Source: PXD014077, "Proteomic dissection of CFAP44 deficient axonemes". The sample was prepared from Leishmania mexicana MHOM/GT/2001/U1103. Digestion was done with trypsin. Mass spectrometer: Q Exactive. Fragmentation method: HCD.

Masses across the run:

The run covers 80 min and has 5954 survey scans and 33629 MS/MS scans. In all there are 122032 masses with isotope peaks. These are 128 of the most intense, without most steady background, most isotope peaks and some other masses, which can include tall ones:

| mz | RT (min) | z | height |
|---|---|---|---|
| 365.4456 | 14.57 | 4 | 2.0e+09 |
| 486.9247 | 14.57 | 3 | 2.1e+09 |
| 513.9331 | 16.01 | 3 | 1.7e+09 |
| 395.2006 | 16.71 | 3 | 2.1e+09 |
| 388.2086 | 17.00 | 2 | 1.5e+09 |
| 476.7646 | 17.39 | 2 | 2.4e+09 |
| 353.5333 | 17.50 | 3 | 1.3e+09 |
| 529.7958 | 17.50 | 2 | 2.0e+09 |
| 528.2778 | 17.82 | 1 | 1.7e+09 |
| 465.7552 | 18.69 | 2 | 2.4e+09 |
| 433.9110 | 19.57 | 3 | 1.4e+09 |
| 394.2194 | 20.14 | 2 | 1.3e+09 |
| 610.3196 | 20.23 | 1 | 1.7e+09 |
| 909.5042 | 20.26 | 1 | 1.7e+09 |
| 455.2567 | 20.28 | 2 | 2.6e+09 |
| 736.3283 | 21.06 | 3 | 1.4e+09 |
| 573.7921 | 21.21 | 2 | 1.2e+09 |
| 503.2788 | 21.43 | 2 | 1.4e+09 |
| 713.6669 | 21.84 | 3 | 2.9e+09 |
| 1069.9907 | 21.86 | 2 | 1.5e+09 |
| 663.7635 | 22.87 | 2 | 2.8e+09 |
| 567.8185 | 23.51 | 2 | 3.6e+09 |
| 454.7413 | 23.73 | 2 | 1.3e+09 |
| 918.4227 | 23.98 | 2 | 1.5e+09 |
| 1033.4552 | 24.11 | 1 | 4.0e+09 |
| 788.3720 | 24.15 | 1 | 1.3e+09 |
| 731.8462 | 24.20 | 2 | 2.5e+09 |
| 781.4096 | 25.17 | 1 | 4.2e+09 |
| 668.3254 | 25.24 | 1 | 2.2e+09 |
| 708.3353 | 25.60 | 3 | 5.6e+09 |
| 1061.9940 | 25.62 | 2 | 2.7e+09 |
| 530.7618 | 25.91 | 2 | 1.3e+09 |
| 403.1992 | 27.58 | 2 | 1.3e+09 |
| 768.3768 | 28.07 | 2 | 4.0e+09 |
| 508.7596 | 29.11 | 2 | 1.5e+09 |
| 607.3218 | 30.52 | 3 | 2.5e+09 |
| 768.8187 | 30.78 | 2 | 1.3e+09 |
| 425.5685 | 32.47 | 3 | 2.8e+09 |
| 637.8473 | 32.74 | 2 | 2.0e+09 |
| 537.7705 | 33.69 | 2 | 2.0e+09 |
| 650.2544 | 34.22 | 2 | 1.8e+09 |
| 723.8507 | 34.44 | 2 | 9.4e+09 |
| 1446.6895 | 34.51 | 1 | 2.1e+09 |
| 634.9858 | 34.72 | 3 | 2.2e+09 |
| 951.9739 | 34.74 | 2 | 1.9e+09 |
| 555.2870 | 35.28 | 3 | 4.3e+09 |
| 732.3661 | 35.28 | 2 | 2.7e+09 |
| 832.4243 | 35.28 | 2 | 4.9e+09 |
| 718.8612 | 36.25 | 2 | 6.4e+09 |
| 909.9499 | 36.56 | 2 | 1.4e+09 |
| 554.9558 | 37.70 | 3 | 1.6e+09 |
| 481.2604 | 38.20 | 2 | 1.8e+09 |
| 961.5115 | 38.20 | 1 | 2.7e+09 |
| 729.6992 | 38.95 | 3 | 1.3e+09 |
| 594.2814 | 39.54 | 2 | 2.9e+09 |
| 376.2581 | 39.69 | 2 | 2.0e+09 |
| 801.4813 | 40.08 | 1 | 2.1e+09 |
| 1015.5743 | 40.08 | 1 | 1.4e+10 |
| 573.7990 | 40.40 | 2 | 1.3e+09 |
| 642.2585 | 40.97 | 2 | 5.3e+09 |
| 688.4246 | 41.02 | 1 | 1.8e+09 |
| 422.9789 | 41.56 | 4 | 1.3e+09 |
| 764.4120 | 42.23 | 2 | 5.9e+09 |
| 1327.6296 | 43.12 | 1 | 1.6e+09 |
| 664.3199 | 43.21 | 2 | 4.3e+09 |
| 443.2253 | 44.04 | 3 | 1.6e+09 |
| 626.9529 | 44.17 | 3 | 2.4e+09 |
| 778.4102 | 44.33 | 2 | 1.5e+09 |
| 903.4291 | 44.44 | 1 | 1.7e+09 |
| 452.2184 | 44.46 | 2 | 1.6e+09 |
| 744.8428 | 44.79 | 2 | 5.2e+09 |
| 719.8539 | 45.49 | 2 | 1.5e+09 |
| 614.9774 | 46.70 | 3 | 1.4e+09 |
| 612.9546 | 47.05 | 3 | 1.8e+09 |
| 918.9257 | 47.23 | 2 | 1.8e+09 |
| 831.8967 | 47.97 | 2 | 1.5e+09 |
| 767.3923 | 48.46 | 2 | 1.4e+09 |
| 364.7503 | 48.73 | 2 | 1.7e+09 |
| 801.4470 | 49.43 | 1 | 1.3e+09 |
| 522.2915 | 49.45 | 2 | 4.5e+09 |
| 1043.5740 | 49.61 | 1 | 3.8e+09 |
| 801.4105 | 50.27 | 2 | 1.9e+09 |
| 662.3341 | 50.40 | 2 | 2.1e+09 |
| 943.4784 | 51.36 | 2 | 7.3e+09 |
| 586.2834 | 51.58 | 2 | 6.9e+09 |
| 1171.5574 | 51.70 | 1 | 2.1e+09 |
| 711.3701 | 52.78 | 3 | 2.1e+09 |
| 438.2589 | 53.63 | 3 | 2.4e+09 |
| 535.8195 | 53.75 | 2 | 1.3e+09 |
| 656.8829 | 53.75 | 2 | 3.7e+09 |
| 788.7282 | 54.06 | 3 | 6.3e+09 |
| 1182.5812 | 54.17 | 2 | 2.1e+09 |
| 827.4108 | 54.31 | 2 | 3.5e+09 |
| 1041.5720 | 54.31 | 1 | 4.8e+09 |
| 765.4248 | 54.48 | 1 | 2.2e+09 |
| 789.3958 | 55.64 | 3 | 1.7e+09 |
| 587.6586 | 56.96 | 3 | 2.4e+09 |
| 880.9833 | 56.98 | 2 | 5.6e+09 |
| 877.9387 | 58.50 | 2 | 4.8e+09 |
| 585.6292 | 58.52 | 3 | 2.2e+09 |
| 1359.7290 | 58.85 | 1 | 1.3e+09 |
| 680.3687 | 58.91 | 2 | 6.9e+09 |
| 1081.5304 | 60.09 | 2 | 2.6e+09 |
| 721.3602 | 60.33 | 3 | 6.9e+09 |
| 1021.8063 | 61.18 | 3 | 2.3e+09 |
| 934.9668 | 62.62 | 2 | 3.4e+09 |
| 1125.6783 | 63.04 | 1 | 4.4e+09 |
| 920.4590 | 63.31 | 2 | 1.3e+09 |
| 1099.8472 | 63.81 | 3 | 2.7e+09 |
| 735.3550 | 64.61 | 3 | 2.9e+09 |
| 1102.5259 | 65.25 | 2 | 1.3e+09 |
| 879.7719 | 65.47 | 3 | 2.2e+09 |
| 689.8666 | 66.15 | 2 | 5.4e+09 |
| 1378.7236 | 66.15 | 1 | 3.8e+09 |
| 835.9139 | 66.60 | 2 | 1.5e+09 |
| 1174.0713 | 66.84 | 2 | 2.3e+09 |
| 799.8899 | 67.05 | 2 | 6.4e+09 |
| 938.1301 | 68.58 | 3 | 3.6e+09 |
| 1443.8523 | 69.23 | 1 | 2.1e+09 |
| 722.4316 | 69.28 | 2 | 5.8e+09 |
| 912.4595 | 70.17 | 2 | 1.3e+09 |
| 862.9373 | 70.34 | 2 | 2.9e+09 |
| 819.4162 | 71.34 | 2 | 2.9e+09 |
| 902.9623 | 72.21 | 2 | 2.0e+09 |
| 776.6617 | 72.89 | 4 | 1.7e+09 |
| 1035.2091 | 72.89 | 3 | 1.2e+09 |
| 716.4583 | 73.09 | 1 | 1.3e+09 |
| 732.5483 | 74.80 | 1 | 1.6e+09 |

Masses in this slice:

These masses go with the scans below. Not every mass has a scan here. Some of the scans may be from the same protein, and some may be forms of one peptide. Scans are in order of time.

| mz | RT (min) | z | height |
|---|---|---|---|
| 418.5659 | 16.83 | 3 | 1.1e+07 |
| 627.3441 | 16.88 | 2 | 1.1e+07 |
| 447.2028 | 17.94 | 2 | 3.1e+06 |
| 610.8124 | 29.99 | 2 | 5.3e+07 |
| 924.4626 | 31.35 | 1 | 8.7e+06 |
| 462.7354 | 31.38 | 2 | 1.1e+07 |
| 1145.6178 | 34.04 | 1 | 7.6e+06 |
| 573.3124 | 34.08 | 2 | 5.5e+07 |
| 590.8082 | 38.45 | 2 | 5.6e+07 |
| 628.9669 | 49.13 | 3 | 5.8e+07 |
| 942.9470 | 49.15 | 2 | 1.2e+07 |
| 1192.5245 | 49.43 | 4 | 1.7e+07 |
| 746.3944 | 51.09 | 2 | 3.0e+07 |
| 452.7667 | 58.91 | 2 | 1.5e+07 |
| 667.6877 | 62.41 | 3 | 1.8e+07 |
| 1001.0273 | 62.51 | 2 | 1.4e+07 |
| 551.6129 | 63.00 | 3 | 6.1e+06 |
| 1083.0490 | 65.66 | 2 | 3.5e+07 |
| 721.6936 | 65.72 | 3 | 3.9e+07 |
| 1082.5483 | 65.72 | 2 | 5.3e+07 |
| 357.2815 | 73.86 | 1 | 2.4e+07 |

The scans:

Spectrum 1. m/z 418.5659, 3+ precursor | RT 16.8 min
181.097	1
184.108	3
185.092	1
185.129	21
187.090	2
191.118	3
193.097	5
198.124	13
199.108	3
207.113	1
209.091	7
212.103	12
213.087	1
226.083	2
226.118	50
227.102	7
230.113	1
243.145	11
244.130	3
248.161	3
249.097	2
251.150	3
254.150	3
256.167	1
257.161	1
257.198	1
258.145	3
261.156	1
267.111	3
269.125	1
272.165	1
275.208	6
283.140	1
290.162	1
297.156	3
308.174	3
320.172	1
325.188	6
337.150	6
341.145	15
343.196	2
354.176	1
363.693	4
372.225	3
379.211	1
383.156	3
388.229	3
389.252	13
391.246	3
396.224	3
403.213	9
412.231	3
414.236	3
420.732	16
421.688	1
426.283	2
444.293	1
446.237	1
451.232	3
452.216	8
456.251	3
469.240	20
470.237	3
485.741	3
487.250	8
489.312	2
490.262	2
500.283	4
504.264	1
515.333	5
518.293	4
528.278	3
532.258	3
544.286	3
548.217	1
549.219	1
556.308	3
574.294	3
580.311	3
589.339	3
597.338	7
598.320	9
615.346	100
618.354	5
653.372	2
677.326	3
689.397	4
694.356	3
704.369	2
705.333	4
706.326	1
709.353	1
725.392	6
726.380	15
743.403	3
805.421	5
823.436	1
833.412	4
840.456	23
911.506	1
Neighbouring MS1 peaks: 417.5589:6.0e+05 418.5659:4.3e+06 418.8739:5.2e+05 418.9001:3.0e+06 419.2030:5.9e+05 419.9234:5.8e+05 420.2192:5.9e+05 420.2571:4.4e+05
Top candidate: ALASAPQPENKK (very strong)
Annotation: y5 = 615.346; PQ internal = 226.118; y7 = 840.456; b2 = 185.129; PENK internal = 469.240; y7^2 = 420.732; PEN internal = 341.145; y6-NH3 = 726.380; y3 = 389.252; PQ-CO internal = 198.124; ASA-H2O internal = 212.103; NK internal = 243.145; y5-NH3 = 598.320; PQPE internal = 452.216; PE internal = 227.102; y5-H2O = 597.338; PE-H2O internal = 209.091; y6-H2O = 725.392; b4-H2O = 325.188; y2 = 275.208; y4-H2O = 500.283; y6-NH3^2 = 363.693; y4 = 518.293; y8^2 = 456.251; y5^2 = 308.174; y3-NH3 = 372.225; b5-H2O = 396.224; APQ internal = 297.156; PE-CO internal = 199.108; PQPENK internal = 694.356; b5 = 414.236; y6 = 743.403; b4 = 343.196; ASA internal = 230.113; y7-NH3 = 823.436; y2-H2O = 257.198; b3 = 256.167

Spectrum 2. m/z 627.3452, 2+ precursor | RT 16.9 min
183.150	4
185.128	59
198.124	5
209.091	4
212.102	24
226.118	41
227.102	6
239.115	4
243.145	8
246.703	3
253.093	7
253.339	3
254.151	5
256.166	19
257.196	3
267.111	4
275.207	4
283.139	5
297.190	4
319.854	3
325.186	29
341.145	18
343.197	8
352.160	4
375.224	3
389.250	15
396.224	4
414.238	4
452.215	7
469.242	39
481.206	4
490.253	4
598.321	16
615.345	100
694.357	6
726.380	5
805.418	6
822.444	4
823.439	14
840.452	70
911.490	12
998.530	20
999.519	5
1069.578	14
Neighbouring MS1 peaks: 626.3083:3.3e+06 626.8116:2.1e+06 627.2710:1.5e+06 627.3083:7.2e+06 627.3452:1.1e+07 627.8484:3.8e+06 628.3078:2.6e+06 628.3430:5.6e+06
Same neutral mass as scan 1, at another charge and at about the same time. The peaks in common include that scan's b2, b3, b4, b5, y2, y3, y5 and y7.
Top candidate: ALASAPQPENKK (very strong)
Annotation: y5 = 615.345; y7 = 840.452; b2 = 185.128; PQ internal = 226.118; PENK internal = 469.242; b4-H2O = 325.186; y9 = 998.530; b3 = 256.166; PEN internal = 341.145; y5-NH3 = 598.321; y3 = 389.250; y10 = 1069.578; y7-NH3 = 823.439; y8 = 911.490; b4 = 343.197; NK internal = 243.145; PQPE internal = 452.215; PE internal = 227.102; y6-NH3 = 726.380; PQ-CO internal = 198.124; y7-H2O = 822.444; b5 = 414.238; b5-H2O = 396.224; PE-H2O internal = 209.091; y2 = 275.207; y2-H2O = 257.196

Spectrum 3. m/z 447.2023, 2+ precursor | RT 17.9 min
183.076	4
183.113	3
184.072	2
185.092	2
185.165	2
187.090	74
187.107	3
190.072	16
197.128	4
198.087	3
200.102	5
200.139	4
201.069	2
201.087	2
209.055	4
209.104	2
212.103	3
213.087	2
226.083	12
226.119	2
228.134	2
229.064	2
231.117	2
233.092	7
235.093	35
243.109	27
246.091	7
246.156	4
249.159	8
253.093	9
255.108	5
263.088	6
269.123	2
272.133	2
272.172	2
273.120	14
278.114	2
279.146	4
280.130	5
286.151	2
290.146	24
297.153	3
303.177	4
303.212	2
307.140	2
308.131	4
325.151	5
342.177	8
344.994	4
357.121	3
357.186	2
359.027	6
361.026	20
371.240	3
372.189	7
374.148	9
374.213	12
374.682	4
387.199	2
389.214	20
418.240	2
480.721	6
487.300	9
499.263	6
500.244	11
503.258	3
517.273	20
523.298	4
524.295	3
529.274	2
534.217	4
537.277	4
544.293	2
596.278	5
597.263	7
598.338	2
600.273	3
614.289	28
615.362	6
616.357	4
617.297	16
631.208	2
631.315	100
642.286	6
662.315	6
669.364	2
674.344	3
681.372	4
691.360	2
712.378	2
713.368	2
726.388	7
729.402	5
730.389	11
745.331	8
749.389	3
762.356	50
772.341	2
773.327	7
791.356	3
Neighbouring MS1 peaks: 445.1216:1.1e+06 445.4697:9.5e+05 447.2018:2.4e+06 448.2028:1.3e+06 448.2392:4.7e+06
Top candidate: MMNQVDR (very strong)
Annotation: y5 = 631.315; y6 = 762.356; a2 = 235.093; y5-NH3 = 614.289; NQ internal = 243.109; y2 = 290.146; y4 = 517.273; y3 = 389.214; y2-NH3 = 273.120; y4-NH3 = 500.244; MNQ internal = 374.148; y6-NH3 = 745.331; NQV internal = 342.177; y3-NH3 = 372.189; MN internal = 246.091; y4-H2O = 499.263; b2 = 263.088; QV-CO internal = 200.139; y2-H2O = 272.133; QV internal = 228.134

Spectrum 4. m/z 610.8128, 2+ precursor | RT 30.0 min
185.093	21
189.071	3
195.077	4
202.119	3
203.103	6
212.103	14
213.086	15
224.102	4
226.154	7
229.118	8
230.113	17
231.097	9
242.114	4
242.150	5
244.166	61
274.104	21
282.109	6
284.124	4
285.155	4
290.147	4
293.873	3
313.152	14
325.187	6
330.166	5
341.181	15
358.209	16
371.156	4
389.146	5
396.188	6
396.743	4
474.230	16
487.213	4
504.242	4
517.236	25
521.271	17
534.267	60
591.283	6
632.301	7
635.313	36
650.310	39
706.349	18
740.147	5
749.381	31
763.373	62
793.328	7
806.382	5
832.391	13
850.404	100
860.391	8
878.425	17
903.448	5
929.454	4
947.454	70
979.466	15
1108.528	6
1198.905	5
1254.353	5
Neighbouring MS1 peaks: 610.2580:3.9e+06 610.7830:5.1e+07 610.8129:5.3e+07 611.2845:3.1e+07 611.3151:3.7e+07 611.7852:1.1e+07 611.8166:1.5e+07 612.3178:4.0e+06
Top candidate: LGATEVEYNPK (very strong)
Annotation: y2 = 244.166; y5 = 650.310; y6 = 749.381; y7 = 878.425; GAT internal = 230.113; y4 = 521.271; y3 = 358.209; y8 = 979.466; y3-NH3 = 341.181; GAT-H2O internal = 212.103; y2-H2O = 226.154; y5-H2O = 632.301; b4-H2O = 325.187; TEV internal = 330.166; b3 = 242.150; y4-NH3 = 504.242
Likely also present: SADPSGATPFDR [z=2] - b3 = 274.104; y2 = 290.147; b4 = 371.156; y4 = 534.267; y5 = 635.313; y6 = 706.349; y7 = 763.373; y8 = 850.404; y9 = 947.454

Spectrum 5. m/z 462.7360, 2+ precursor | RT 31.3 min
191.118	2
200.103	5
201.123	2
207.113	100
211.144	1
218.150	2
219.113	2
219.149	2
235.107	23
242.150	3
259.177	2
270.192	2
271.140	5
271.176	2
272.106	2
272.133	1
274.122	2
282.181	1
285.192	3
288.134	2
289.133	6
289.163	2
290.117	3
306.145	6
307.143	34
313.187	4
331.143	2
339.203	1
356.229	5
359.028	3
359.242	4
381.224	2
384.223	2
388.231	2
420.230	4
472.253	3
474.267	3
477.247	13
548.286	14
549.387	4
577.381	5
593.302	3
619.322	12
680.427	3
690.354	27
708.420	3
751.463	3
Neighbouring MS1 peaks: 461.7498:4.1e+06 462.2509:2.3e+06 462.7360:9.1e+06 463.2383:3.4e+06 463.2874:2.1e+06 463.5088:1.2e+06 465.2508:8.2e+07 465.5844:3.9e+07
Top candidate: SFAAAGLC(cam)K (very strong)
Annotation: a2 = 207.113; y2 = 307.143; y7 = 690.354; b2 = 235.107; y5 = 548.286; y4 = 477.247; y6 = 619.322; b3 = 306.145; y2-H2O = 289.133; AAG internal = 200.103; AAAG internal = 271.140; y3 = 420.230; AAGL internal = 313.187; y2-NH3 = 290.117; AGL internal = 242.150; LC(cam) internal = 274.122; GLC(cam) internal = 331.143; FA-CO internal = 191.118; FA internal = 219.113; b3-H2O = 288.134

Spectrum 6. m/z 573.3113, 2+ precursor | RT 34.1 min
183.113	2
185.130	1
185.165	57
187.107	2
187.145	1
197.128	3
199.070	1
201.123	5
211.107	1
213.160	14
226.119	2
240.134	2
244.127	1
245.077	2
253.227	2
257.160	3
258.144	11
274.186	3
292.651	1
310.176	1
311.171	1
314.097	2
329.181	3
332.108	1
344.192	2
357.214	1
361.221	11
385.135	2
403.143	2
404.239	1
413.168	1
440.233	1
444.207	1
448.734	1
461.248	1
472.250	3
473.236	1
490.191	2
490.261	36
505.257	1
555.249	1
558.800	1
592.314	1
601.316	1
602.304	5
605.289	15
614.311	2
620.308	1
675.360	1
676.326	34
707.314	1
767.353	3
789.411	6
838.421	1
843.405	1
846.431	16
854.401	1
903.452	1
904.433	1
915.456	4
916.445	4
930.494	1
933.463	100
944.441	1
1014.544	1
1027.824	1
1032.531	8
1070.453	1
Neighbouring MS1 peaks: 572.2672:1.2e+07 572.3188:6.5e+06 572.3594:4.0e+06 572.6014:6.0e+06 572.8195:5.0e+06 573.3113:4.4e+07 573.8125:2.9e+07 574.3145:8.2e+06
Top candidate: LVSGLADESVR (very strong)
Annotation: y9 = 933.463; a2 = 185.165; y4 = 490.261; y6 = 676.326; y8 = 846.431; y5 = 605.289; b2 = 213.160; y3 = 361.221; SGL internal = 258.144; y10 = 1032.531; y7 = 789.411; y9-H2O = 915.456; y9-NH3 = 916.445; y2 = 274.186; y2-NH3 = 257.160; y4-H2O = 472.250; SGLA internal = 329.181; VS internal = 187.107; DES-H2O internal = 314.097; VSG-H2O internal = 226.119; DE internal = 245.077; SGL-H2O internal = 240.134; ADES internal = 403.143; y3-NH3 = 344.192; y4-NH3 = 473.236; b4 = 357.214; DES internal = 332.108; LA internal = 185.130; VSG internal = 244.127

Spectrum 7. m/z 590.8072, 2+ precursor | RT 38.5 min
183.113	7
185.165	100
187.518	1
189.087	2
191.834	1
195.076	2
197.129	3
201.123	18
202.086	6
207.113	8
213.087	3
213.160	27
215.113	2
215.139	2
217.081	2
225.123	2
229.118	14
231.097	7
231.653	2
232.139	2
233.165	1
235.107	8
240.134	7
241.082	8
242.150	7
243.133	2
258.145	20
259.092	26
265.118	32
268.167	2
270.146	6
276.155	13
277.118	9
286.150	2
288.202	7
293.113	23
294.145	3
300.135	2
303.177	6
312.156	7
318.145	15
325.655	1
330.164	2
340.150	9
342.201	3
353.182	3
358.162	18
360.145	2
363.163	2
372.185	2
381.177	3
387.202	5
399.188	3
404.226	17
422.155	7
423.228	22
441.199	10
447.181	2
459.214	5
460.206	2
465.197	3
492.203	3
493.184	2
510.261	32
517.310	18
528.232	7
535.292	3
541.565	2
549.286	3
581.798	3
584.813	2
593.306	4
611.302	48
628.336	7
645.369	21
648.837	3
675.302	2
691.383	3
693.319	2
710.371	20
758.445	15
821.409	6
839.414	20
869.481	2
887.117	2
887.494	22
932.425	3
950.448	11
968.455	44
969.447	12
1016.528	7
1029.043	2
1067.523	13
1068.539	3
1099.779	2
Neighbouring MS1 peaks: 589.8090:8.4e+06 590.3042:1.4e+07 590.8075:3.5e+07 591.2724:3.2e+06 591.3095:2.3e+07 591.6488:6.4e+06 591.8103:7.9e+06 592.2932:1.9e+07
Top candidate: IVEEVTSFEK (very strong)
Annotation: a2 = 185.165; y5 = 611.302; y8 = 968.455; b2 = 213.160; EE internal = 259.092; y2-H2O = 258.145; y7 = 839.414; y6 = 710.371; VT internal = 201.123; VEE internal = 358.162; VE internal = 229.118; y2 = 276.155; y9 = 1067.523; y8-H2O = 950.448; VEE-H2O internal = 340.150; FE internal = 277.118; EE-H2O internal = 241.082; SF internal = 235.107; SF-CO internal = 207.113; EE-CO internal = 231.097; EVT-H2O internal = 312.156; VT-H2O internal = 183.113; y7-H2O = 821.409; b3 = 342.201; precursor-H2O^2 = 581.798; TSFE internal = 465.197; EVT internal = 330.164; TS internal = 189.087
Likely also present: YEELQITAGR [z=2] - y2 = 232.139; b2 = 293.113; y3 = 303.177; y4 = 404.226; b3 = 422.155; y5 = 517.310; y6 = 645.369; y8 = 887.494

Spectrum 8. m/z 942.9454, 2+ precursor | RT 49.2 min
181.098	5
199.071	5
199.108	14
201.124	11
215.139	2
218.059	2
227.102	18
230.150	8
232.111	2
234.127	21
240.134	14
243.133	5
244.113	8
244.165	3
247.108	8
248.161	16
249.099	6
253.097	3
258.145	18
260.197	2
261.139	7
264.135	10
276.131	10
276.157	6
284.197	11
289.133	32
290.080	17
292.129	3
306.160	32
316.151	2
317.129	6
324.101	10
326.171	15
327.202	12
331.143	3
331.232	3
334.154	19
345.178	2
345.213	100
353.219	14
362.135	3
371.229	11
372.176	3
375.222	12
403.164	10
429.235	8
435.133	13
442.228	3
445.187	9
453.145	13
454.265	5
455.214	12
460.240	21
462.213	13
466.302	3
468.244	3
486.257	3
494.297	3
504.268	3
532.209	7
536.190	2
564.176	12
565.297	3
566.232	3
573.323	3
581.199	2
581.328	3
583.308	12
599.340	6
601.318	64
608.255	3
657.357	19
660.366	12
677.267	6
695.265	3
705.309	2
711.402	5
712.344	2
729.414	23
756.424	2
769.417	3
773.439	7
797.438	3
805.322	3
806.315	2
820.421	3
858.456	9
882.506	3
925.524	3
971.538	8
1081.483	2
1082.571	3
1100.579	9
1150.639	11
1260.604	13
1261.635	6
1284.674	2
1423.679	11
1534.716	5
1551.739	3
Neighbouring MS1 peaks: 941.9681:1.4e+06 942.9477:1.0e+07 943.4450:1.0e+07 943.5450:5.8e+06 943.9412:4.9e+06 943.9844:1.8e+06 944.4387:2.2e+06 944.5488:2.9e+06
Top candidate: WFQYC(cam)ELEKPEVEK (very strong)
Annotation: y5 = 601.318; a2 = 306.160; y6 = 729.414; b2 = 334.154; y2-H2O = 258.145; PEV internal = 326.171; LEK-H2O internal = 353.219; b3 = 462.213; YC(cam)E-H2O internal = 435.133; y10 = 1260.604; YC(cam)E internal = 453.145; y5-H2O = 583.308; y3 = 375.222; PEVE internal = 455.214; LEK internal = 371.229; y11 = 1423.679; C(cam)EL internal = 403.164; b3-NH3 = 445.187; y7 = 858.456; y9 = 1100.579; y8 = 971.538; C(cam)ELE internal = 532.209; y2 = 276.157; y12-NH3 = 1534.716; y6-H2O = 711.402; KPEV internal = 454.265; b4-NH3 = 608.255; y4 = 504.268; y4-H2O = 486.257; ELE internal = 372.176; YC(cam)EL internal = 566.232; y12 = 1551.739; y9-H2O = 1082.571; y11^2 = 712.344; QYC(cam)E internal = 581.199
Likely also present: C(cam)GINYQPPTVVPGGDLAK [z=2] - b2 = 218.059; b3 = 331.143; y3 = 331.232; y7 = 657.357; y8 = 756.424; y12 = 1150.639

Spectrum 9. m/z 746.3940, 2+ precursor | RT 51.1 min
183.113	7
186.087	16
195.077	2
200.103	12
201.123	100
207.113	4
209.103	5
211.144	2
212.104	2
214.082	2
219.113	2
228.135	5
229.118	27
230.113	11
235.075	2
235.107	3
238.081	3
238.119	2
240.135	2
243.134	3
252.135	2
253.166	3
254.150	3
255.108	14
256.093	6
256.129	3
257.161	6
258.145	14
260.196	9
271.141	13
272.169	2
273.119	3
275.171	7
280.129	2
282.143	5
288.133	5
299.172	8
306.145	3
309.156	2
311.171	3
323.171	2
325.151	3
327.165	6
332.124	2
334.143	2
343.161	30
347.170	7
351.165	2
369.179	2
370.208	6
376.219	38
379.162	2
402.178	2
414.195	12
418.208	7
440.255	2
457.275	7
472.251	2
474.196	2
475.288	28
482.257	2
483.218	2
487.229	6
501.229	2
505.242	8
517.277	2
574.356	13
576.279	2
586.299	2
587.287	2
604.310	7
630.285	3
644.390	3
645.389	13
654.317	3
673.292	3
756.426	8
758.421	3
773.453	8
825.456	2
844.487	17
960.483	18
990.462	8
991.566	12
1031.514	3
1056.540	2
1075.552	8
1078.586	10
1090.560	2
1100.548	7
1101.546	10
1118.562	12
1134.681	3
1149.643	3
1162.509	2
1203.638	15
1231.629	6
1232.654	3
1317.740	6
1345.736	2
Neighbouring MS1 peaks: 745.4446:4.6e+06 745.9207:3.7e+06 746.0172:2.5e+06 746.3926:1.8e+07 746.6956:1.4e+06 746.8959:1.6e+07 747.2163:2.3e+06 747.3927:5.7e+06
Top candidate: DINASFAQAVVTQK (very strong)
Annotation: a2 = 201.123; y3 = 376.219; b3 = 343.161; y4 = 475.288; b2 = 229.118; y8 = 844.487; NA internal = 186.087; NAS-H2O internal = 255.108; y2-NH3 = 258.145; y6 = 645.389; AQA internal = 271.141; y5 = 574.356; b4 = 414.195; AQ internal = 200.103; y9 = 991.566; TQ internal = 230.113; y10 = 1078.586; y7 = 773.453; INA internal = 299.172; y7-NH3 = 756.426; FAQ internal = 347.170; y2 = 275.171; FAQA internal = 418.208; y4-H2O = 457.275; AQAV internal = 370.208; y2-H2O = 257.161; IN internal = 228.135; ASF-H2O internal = 288.133; SF-CO internal = 207.113; b6-H2O = 630.285; ASF internal = 306.145; NAS internal = 273.119; b3-H2O = 325.151; SF internal = 235.107; FA internal = 219.113; b5 = 501.229; TQ-H2O internal = 212.104; b5-H2O = 483.218

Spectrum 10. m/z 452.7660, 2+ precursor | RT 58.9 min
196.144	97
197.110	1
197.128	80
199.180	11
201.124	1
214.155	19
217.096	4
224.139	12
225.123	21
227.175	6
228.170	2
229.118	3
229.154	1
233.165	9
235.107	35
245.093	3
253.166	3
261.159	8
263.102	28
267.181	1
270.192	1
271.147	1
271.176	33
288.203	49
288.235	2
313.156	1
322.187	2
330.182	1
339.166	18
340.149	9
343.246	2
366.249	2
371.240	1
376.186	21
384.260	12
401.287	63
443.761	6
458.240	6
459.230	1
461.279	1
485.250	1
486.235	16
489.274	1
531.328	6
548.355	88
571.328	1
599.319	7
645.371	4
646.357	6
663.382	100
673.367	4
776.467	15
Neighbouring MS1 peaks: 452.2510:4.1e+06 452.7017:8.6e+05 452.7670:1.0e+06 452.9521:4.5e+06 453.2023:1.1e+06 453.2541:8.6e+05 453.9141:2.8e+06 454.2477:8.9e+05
Top candidate: QLDFLLR (very strong)
Annotation: y5 = 663.382; y4 = 548.355; y3 = 401.287; y2 = 288.203; DF-CO internal = 235.107; y2-NH3 = 271.176; DF internal = 263.102; b2-NH3 = 225.123; LDF internal = 376.186; a2 = 214.155; b3-H2O = 339.166; b4-H2O = 486.235; y6 = 776.467; b2-H2O = 224.139; y3-NH3 = 384.260; LL-CO internal = 199.180; b3-NH3 = 340.149; FL-CO internal = 233.165; FL internal = 261.159; b5-H2O = 599.319; y5-NH3 = 646.357; LL internal = 227.175; precursor-H2O^2 = 443.761; y4-NH3 = 531.328; y5-H2O = 645.371; LD internal = 229.118; LD-CO internal = 201.124; LDFL internal = 489.274; y2-H2O = 270.192

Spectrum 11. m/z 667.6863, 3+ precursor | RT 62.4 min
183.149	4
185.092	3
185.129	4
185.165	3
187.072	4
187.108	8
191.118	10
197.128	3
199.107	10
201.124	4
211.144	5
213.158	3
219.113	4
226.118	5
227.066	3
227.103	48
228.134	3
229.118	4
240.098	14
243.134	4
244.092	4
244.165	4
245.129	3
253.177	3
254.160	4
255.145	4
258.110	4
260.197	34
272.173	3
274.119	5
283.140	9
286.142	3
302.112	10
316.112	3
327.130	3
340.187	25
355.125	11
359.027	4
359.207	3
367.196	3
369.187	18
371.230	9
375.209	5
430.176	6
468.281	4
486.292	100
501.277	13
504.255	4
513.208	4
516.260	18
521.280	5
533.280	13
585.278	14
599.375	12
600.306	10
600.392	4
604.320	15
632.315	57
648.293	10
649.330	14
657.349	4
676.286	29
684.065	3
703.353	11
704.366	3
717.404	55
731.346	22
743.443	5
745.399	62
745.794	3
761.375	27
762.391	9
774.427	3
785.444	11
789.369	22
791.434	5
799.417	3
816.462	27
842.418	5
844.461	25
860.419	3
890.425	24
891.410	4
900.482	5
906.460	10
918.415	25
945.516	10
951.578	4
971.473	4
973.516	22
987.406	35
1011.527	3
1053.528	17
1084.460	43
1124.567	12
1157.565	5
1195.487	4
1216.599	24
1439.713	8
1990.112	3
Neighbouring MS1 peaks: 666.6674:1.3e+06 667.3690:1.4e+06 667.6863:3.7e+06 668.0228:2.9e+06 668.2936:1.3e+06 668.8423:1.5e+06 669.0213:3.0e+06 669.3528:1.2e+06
Top candidate: AFREQIVEQDWLPEIK (very strong)
Annotation: y4 = 486.292; b6 = 745.399; b5 = 632.315; a6 = 717.404; y2 = 260.197; b7 = 844.461; LPE internal = 340.187; b10 = 1216.599; b8 = 973.516; a5 = 604.320; y5 = 599.375; y6 = 785.444; a2 = 191.118; a8 = 945.516; y3-H2O = 371.230; b3 = 375.209; y7 = 900.482; b2 = 219.113; y4-H2O = 468.281; b4 = 504.255; y8-NH3 = 1011.527

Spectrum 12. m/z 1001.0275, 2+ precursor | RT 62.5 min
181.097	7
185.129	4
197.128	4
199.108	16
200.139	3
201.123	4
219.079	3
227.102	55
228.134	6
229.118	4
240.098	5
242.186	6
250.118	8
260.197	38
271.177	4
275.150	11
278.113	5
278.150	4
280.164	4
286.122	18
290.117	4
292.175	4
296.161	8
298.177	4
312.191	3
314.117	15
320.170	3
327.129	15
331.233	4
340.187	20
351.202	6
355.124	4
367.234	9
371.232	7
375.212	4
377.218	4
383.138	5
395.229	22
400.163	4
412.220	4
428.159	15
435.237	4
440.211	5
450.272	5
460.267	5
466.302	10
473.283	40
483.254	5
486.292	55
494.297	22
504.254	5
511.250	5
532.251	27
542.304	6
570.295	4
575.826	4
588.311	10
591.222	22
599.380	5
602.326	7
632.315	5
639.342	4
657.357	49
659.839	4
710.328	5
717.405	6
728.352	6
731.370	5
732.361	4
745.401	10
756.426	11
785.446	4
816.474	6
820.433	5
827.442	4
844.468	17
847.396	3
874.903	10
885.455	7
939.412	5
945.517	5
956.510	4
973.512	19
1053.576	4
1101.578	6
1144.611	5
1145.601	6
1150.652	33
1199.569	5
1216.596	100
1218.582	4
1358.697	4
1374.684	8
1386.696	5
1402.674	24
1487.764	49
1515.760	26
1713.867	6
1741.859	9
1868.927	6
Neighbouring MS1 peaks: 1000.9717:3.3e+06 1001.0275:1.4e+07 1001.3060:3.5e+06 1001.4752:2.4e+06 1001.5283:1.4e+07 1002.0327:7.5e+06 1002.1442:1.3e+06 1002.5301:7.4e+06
Same neutral mass as scan 11, at another charge and at about the same time. Recurring here: that scan's b5, b6, b7, b8, b10, y2, y4 and y5.
Top candidate: AFREQIVEQDWLPEIK (very strong)
Annotation: b10 = 1216.596; y4 = 486.292; a12 = 1487.764; y2 = 260.197; b12 = 1515.760; b11 = 1402.674; LPE internal = 340.187; b8 = 973.512; b7 = 844.468; b6 = 745.401; b14 = 1741.859; a11 = 1374.684; y3-H2O = 371.232; y2-H2O = 242.186; a6 = 717.405; a7 = 816.474; b9 = 1101.578; a14 = 1713.867; b4 = 504.254; y5 = 599.380; b5 = 632.315; b10-NH3 = 1199.569; a8 = 945.517; y9-H2O^2 = 570.295; b3 = 375.212; b7-NH3 = 827.442; y15-H2O^2 = 956.510

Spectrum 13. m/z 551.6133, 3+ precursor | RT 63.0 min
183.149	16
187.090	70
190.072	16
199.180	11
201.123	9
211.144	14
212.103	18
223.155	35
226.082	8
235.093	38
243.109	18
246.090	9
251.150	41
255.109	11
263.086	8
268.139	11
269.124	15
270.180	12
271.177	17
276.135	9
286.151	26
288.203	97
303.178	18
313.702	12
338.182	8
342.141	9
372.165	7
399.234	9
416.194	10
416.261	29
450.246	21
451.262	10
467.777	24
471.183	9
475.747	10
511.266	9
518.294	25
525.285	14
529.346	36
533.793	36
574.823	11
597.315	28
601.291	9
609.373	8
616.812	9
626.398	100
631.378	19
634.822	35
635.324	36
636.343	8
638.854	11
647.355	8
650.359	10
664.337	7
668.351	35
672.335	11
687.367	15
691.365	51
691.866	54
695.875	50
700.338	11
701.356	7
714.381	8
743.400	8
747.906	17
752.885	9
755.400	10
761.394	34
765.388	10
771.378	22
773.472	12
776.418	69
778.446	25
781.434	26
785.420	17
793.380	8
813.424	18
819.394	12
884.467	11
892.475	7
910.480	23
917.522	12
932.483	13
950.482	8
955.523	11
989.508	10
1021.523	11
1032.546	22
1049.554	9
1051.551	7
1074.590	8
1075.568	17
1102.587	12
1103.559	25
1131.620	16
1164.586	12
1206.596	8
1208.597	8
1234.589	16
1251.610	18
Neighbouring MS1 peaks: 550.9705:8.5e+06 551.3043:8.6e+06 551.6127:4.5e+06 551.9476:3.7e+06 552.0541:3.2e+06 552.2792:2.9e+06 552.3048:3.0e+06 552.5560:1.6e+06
Top candidate: MMNQVDRFLTELR (very strong)
Annotation: y2 = 288.203; y11^2 = 695.875; a2 = 235.093; y12^2 = 761.394; y4 = 518.294; y6 = 778.446; y7^2 = 467.777; y8-NH3 = 1032.546; y5 = 631.378; y2-NH3 = 271.177; y9-NH3 = 1131.620; y11-NH3^2 = 687.367; y8^2 = 525.285; y7-NH3 = 917.522; y9^2 = 574.823; y10^2 = 638.854; y3-H2O = 399.234; y12-NH3^2 = 752.885; b2 = 263.086
Likely also present: HLSIAQYHAPNLSFPLLQR [z=4] - b2 = 251.150; y2 = 303.178; b3 = 338.182; y3 = 416.261; y4 = 529.346; y5 = 626.398; b6 = 650.359; b7 = 813.424; b8 = 950.482; b9 = 1021.523

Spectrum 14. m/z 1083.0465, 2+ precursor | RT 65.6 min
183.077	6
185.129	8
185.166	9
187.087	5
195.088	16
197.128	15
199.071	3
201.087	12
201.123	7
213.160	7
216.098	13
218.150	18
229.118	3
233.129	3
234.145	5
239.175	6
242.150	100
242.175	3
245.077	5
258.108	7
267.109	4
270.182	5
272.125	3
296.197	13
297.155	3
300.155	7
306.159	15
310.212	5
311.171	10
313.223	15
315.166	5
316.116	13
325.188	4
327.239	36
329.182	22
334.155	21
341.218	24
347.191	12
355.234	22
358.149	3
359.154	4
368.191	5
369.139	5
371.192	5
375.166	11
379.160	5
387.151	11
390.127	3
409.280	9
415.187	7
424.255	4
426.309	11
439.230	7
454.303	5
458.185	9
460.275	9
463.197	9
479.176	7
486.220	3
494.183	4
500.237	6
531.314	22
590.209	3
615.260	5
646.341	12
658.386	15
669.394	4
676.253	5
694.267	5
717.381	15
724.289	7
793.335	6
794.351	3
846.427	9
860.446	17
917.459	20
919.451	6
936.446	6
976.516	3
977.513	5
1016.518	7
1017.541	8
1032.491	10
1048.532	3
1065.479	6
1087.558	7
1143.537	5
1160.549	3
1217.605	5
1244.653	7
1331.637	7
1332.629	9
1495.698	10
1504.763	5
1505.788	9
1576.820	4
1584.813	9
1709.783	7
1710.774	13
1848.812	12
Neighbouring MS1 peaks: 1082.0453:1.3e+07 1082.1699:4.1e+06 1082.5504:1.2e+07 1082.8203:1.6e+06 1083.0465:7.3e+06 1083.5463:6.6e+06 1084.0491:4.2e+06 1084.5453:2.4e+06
Top candidate: LGALVSQYDEAVAEADAIEAK isolated at M+2 (very strong)
Annotation: b3 = 242.150; a4 = 327.239; GALV internal = 341.218; y5 = 531.314; y3-H2O = 329.182; b4 = 355.234; y9 = 917.459; y2 = 218.150; y7 = 717.381; DEA internal = 316.116; y16 isotope = 1710.774; y6 = 646.341; y3 = 347.191; a5 = 426.309; AEAD internal = 387.151; y4 = 460.275; y13 isotope = 1332.629; y8 = 846.427; y11 = 1087.558; y16 = 1709.783; y10 = 1016.518; ADA internal = 258.108; y13 = 1331.637; YDEA internal = 479.176; EAV internal = 300.155; y2-NH3 = 201.123; EAVA internal = 371.192; b5 = 454.303; SQY internal = 379.160; VSQ internal = 315.166; b7 = 669.394; AEA internal = 272.125; VSQ-H2O internal = 297.155

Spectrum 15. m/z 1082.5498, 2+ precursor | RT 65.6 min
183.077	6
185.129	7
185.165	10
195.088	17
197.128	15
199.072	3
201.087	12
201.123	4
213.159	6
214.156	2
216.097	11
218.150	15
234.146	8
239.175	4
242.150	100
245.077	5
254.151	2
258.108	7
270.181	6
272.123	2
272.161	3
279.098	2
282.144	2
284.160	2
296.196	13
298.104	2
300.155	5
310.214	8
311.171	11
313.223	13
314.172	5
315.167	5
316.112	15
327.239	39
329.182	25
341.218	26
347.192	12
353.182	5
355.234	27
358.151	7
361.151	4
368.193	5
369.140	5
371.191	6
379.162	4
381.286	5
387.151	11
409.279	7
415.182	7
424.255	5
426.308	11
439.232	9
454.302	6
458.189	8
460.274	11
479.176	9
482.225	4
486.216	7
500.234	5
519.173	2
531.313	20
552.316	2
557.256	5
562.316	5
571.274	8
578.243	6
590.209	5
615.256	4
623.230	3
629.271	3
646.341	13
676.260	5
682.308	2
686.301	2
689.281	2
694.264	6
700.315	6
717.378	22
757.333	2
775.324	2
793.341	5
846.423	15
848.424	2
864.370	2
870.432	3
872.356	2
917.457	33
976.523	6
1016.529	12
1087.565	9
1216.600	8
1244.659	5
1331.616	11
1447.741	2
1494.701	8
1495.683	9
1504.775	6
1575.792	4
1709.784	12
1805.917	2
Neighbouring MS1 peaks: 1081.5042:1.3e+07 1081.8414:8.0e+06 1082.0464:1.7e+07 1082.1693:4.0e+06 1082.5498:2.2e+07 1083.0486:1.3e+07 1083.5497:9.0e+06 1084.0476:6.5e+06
Top candidate: LGALVSQYDEAVAEADAIEAK isolated at M+1 (very strong)
Annotation: b3 = 242.150; a4 = 327.239; y9 = 917.457; b4 = 355.234; GALV internal = 341.218; y3-H2O = 329.182; y7 = 717.378; y5 = 531.313; DEA internal = 316.112; y8 = 846.423; y2 = 218.150; y6 = 646.341; EA internal = 201.087; y10 = 1016.529; y16 = 1709.784; y3 = 347.192; AEAD internal = 387.151; a5 = 426.308; SQ internal = 216.097; y4 = 460.274; LV-CO internal = 185.165; YDEA internal = 479.176; y11 = 1087.565; y14 = 1494.701; y12 = 1216.600; ADA internal = 258.108; DEAV internal = 415.182; AL internal = 185.129; LV internal = 213.159; EAVA internal = 371.191; b5 = 454.302; EA-H2O internal = 183.077; DE internal = 245.077; AIE internal = 314.172; EAV internal = 300.155; VSQ internal = 315.167; SQY internal = 379.162; y2-NH3 = 201.123; SQY-H2O internal = 361.151; YD internal = 279.098; a3 = 214.156; DEA-H2O internal = 298.104; AEA internal = 272.123; EAV-H2O internal = 282.144

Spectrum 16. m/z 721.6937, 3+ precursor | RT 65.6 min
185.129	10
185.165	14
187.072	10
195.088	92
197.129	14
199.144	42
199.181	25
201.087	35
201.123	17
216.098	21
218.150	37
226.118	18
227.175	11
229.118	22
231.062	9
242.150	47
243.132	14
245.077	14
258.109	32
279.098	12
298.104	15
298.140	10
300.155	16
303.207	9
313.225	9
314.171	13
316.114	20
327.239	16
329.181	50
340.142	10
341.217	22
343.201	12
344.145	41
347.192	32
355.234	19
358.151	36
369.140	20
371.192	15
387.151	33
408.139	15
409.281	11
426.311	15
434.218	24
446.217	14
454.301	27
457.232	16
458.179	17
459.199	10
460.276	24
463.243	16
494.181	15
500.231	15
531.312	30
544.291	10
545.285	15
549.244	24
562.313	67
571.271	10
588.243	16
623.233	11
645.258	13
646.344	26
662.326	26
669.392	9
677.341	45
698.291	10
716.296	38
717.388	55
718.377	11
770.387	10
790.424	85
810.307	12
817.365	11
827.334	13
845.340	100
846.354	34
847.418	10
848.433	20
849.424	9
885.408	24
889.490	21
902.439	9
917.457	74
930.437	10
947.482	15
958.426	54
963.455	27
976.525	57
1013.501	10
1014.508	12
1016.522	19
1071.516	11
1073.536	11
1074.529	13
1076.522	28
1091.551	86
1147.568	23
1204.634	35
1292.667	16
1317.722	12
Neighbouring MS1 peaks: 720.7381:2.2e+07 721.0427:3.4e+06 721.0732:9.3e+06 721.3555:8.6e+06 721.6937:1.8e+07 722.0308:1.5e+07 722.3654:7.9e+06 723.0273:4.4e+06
Top candidate: LGALVSQYDEAVAEADAIEAK (strong)
Annotation: y9 = 917.457; y3-H2O = 329.181; b3 = 242.150; y2 = 218.150; AEAD internal = 387.151; ADA internal = 258.109; y3 = 347.192; y5 = 531.312; b10 = 1076.522; b5 = 454.301; y6 = 646.344; y4 = 460.276; b11 = 1147.568; GALV internal = 341.217; DEA internal = 316.114; y10 = 1016.522; b4 = 355.234; y2-NH3 = 201.123; a4 = 327.239; EAV internal = 300.155; b9 = 947.482; DEA-H2O internal = 298.104; YDE internal = 408.139; EAVA internal = 371.192; AIE internal = 314.171; y11^2 = 544.291; b7 = 669.392
Likely also present: GHYTEGAELIDSVLDVC(cam)RK [z=3] - b2 = 195.088; b3 = 358.151; b4 = 459.199; y3 = 463.243; y4 = 562.313; b5 = 588.243; b6 = 645.258; y5 = 677.341; b7 = 716.296; y6 = 790.424; b8 = 845.340; y7 = 889.490; b9 = 958.426; y8 = 976.525; b10 = 1071.516; y9 = 1091.551; y10 = 1204.634; y11 = 1317.722

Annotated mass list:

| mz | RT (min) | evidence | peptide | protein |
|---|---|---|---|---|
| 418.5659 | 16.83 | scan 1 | ALASAPQPENKK | Dynein heavy chain (E9API9) |
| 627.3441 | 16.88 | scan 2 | ALASAPQPENKK | Dynein heavy chain (E9API9) |
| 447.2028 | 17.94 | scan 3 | MMNQVDR | Dynein heavy chain (E9API9) |
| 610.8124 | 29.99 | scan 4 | LGATEVEYNPK | Dynein heavy chain (E9API9) |
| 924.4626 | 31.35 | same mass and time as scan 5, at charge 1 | SFAAAGLC(cam)K | Dynein heavy chain (E9API9) |
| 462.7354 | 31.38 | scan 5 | SFAAAGLC(cam)K | Dynein heavy chain (E9API9) |
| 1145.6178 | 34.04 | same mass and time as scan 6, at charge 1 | LVSGLADESVR | Dynein heavy chain (E9API9) |
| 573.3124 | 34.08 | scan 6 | LVSGLADESVR | Dynein heavy chain (E9API9) |
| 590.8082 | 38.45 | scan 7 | IVEEVTSFEK | Dynein heavy chain (E9API9) |
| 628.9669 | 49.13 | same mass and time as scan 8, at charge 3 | WFQYC(cam)ELEKPEVEK | Dynein heavy chain (E9API9) |
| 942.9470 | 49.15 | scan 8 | WFQYC(cam)ELEKPEVEK | Dynein heavy chain (E9API9) |
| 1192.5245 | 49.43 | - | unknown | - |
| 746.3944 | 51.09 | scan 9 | DINASFAQAVVTQK | Dynein heavy chain (E9API9) |
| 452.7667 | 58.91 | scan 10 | QLDFLLR | Dynein heavy chain (E9API9) |
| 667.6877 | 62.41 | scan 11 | AFREQIVEQDWLPEIK | Dynein heavy chain (E9API9) |
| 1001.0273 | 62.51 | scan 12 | AFREQIVEQDWLPEIK | Dynein heavy chain (E9API9) |
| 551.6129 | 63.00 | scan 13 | MMNQVDRFLTELR | Dynein heavy chain (E9API9) |
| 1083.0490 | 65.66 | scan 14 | LGALVSQYDEAVAEADAIEAK isolated at M+2 | Dynein heavy chain (E9API9) |
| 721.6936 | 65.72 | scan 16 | LGALVSQYDEAVAEADAIEAK | Dynein heavy chain (E9API9) |
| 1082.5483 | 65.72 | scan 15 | LGALVSQYDEAVAEADAIEAK isolated at M+1 | Dynein heavy chain (E9API9) |
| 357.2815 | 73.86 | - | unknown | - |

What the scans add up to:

- Scans 1, 2, 3, 4, 5, 6, 7, 8, 9, 10, 11, 12, 13, 14, 15 and 16: 12 peptides of Dynein heavy chain (LMXM_13_1650, E9API9). These scans cover residues 3211-3220, 3292-3304, 3337-3345, 3395-3415, 3429-3439, 3474-3489, 3618-3628, 3733-3746, 3793-3804, 3856-3862 and 3913-3926 of its 4667 residues.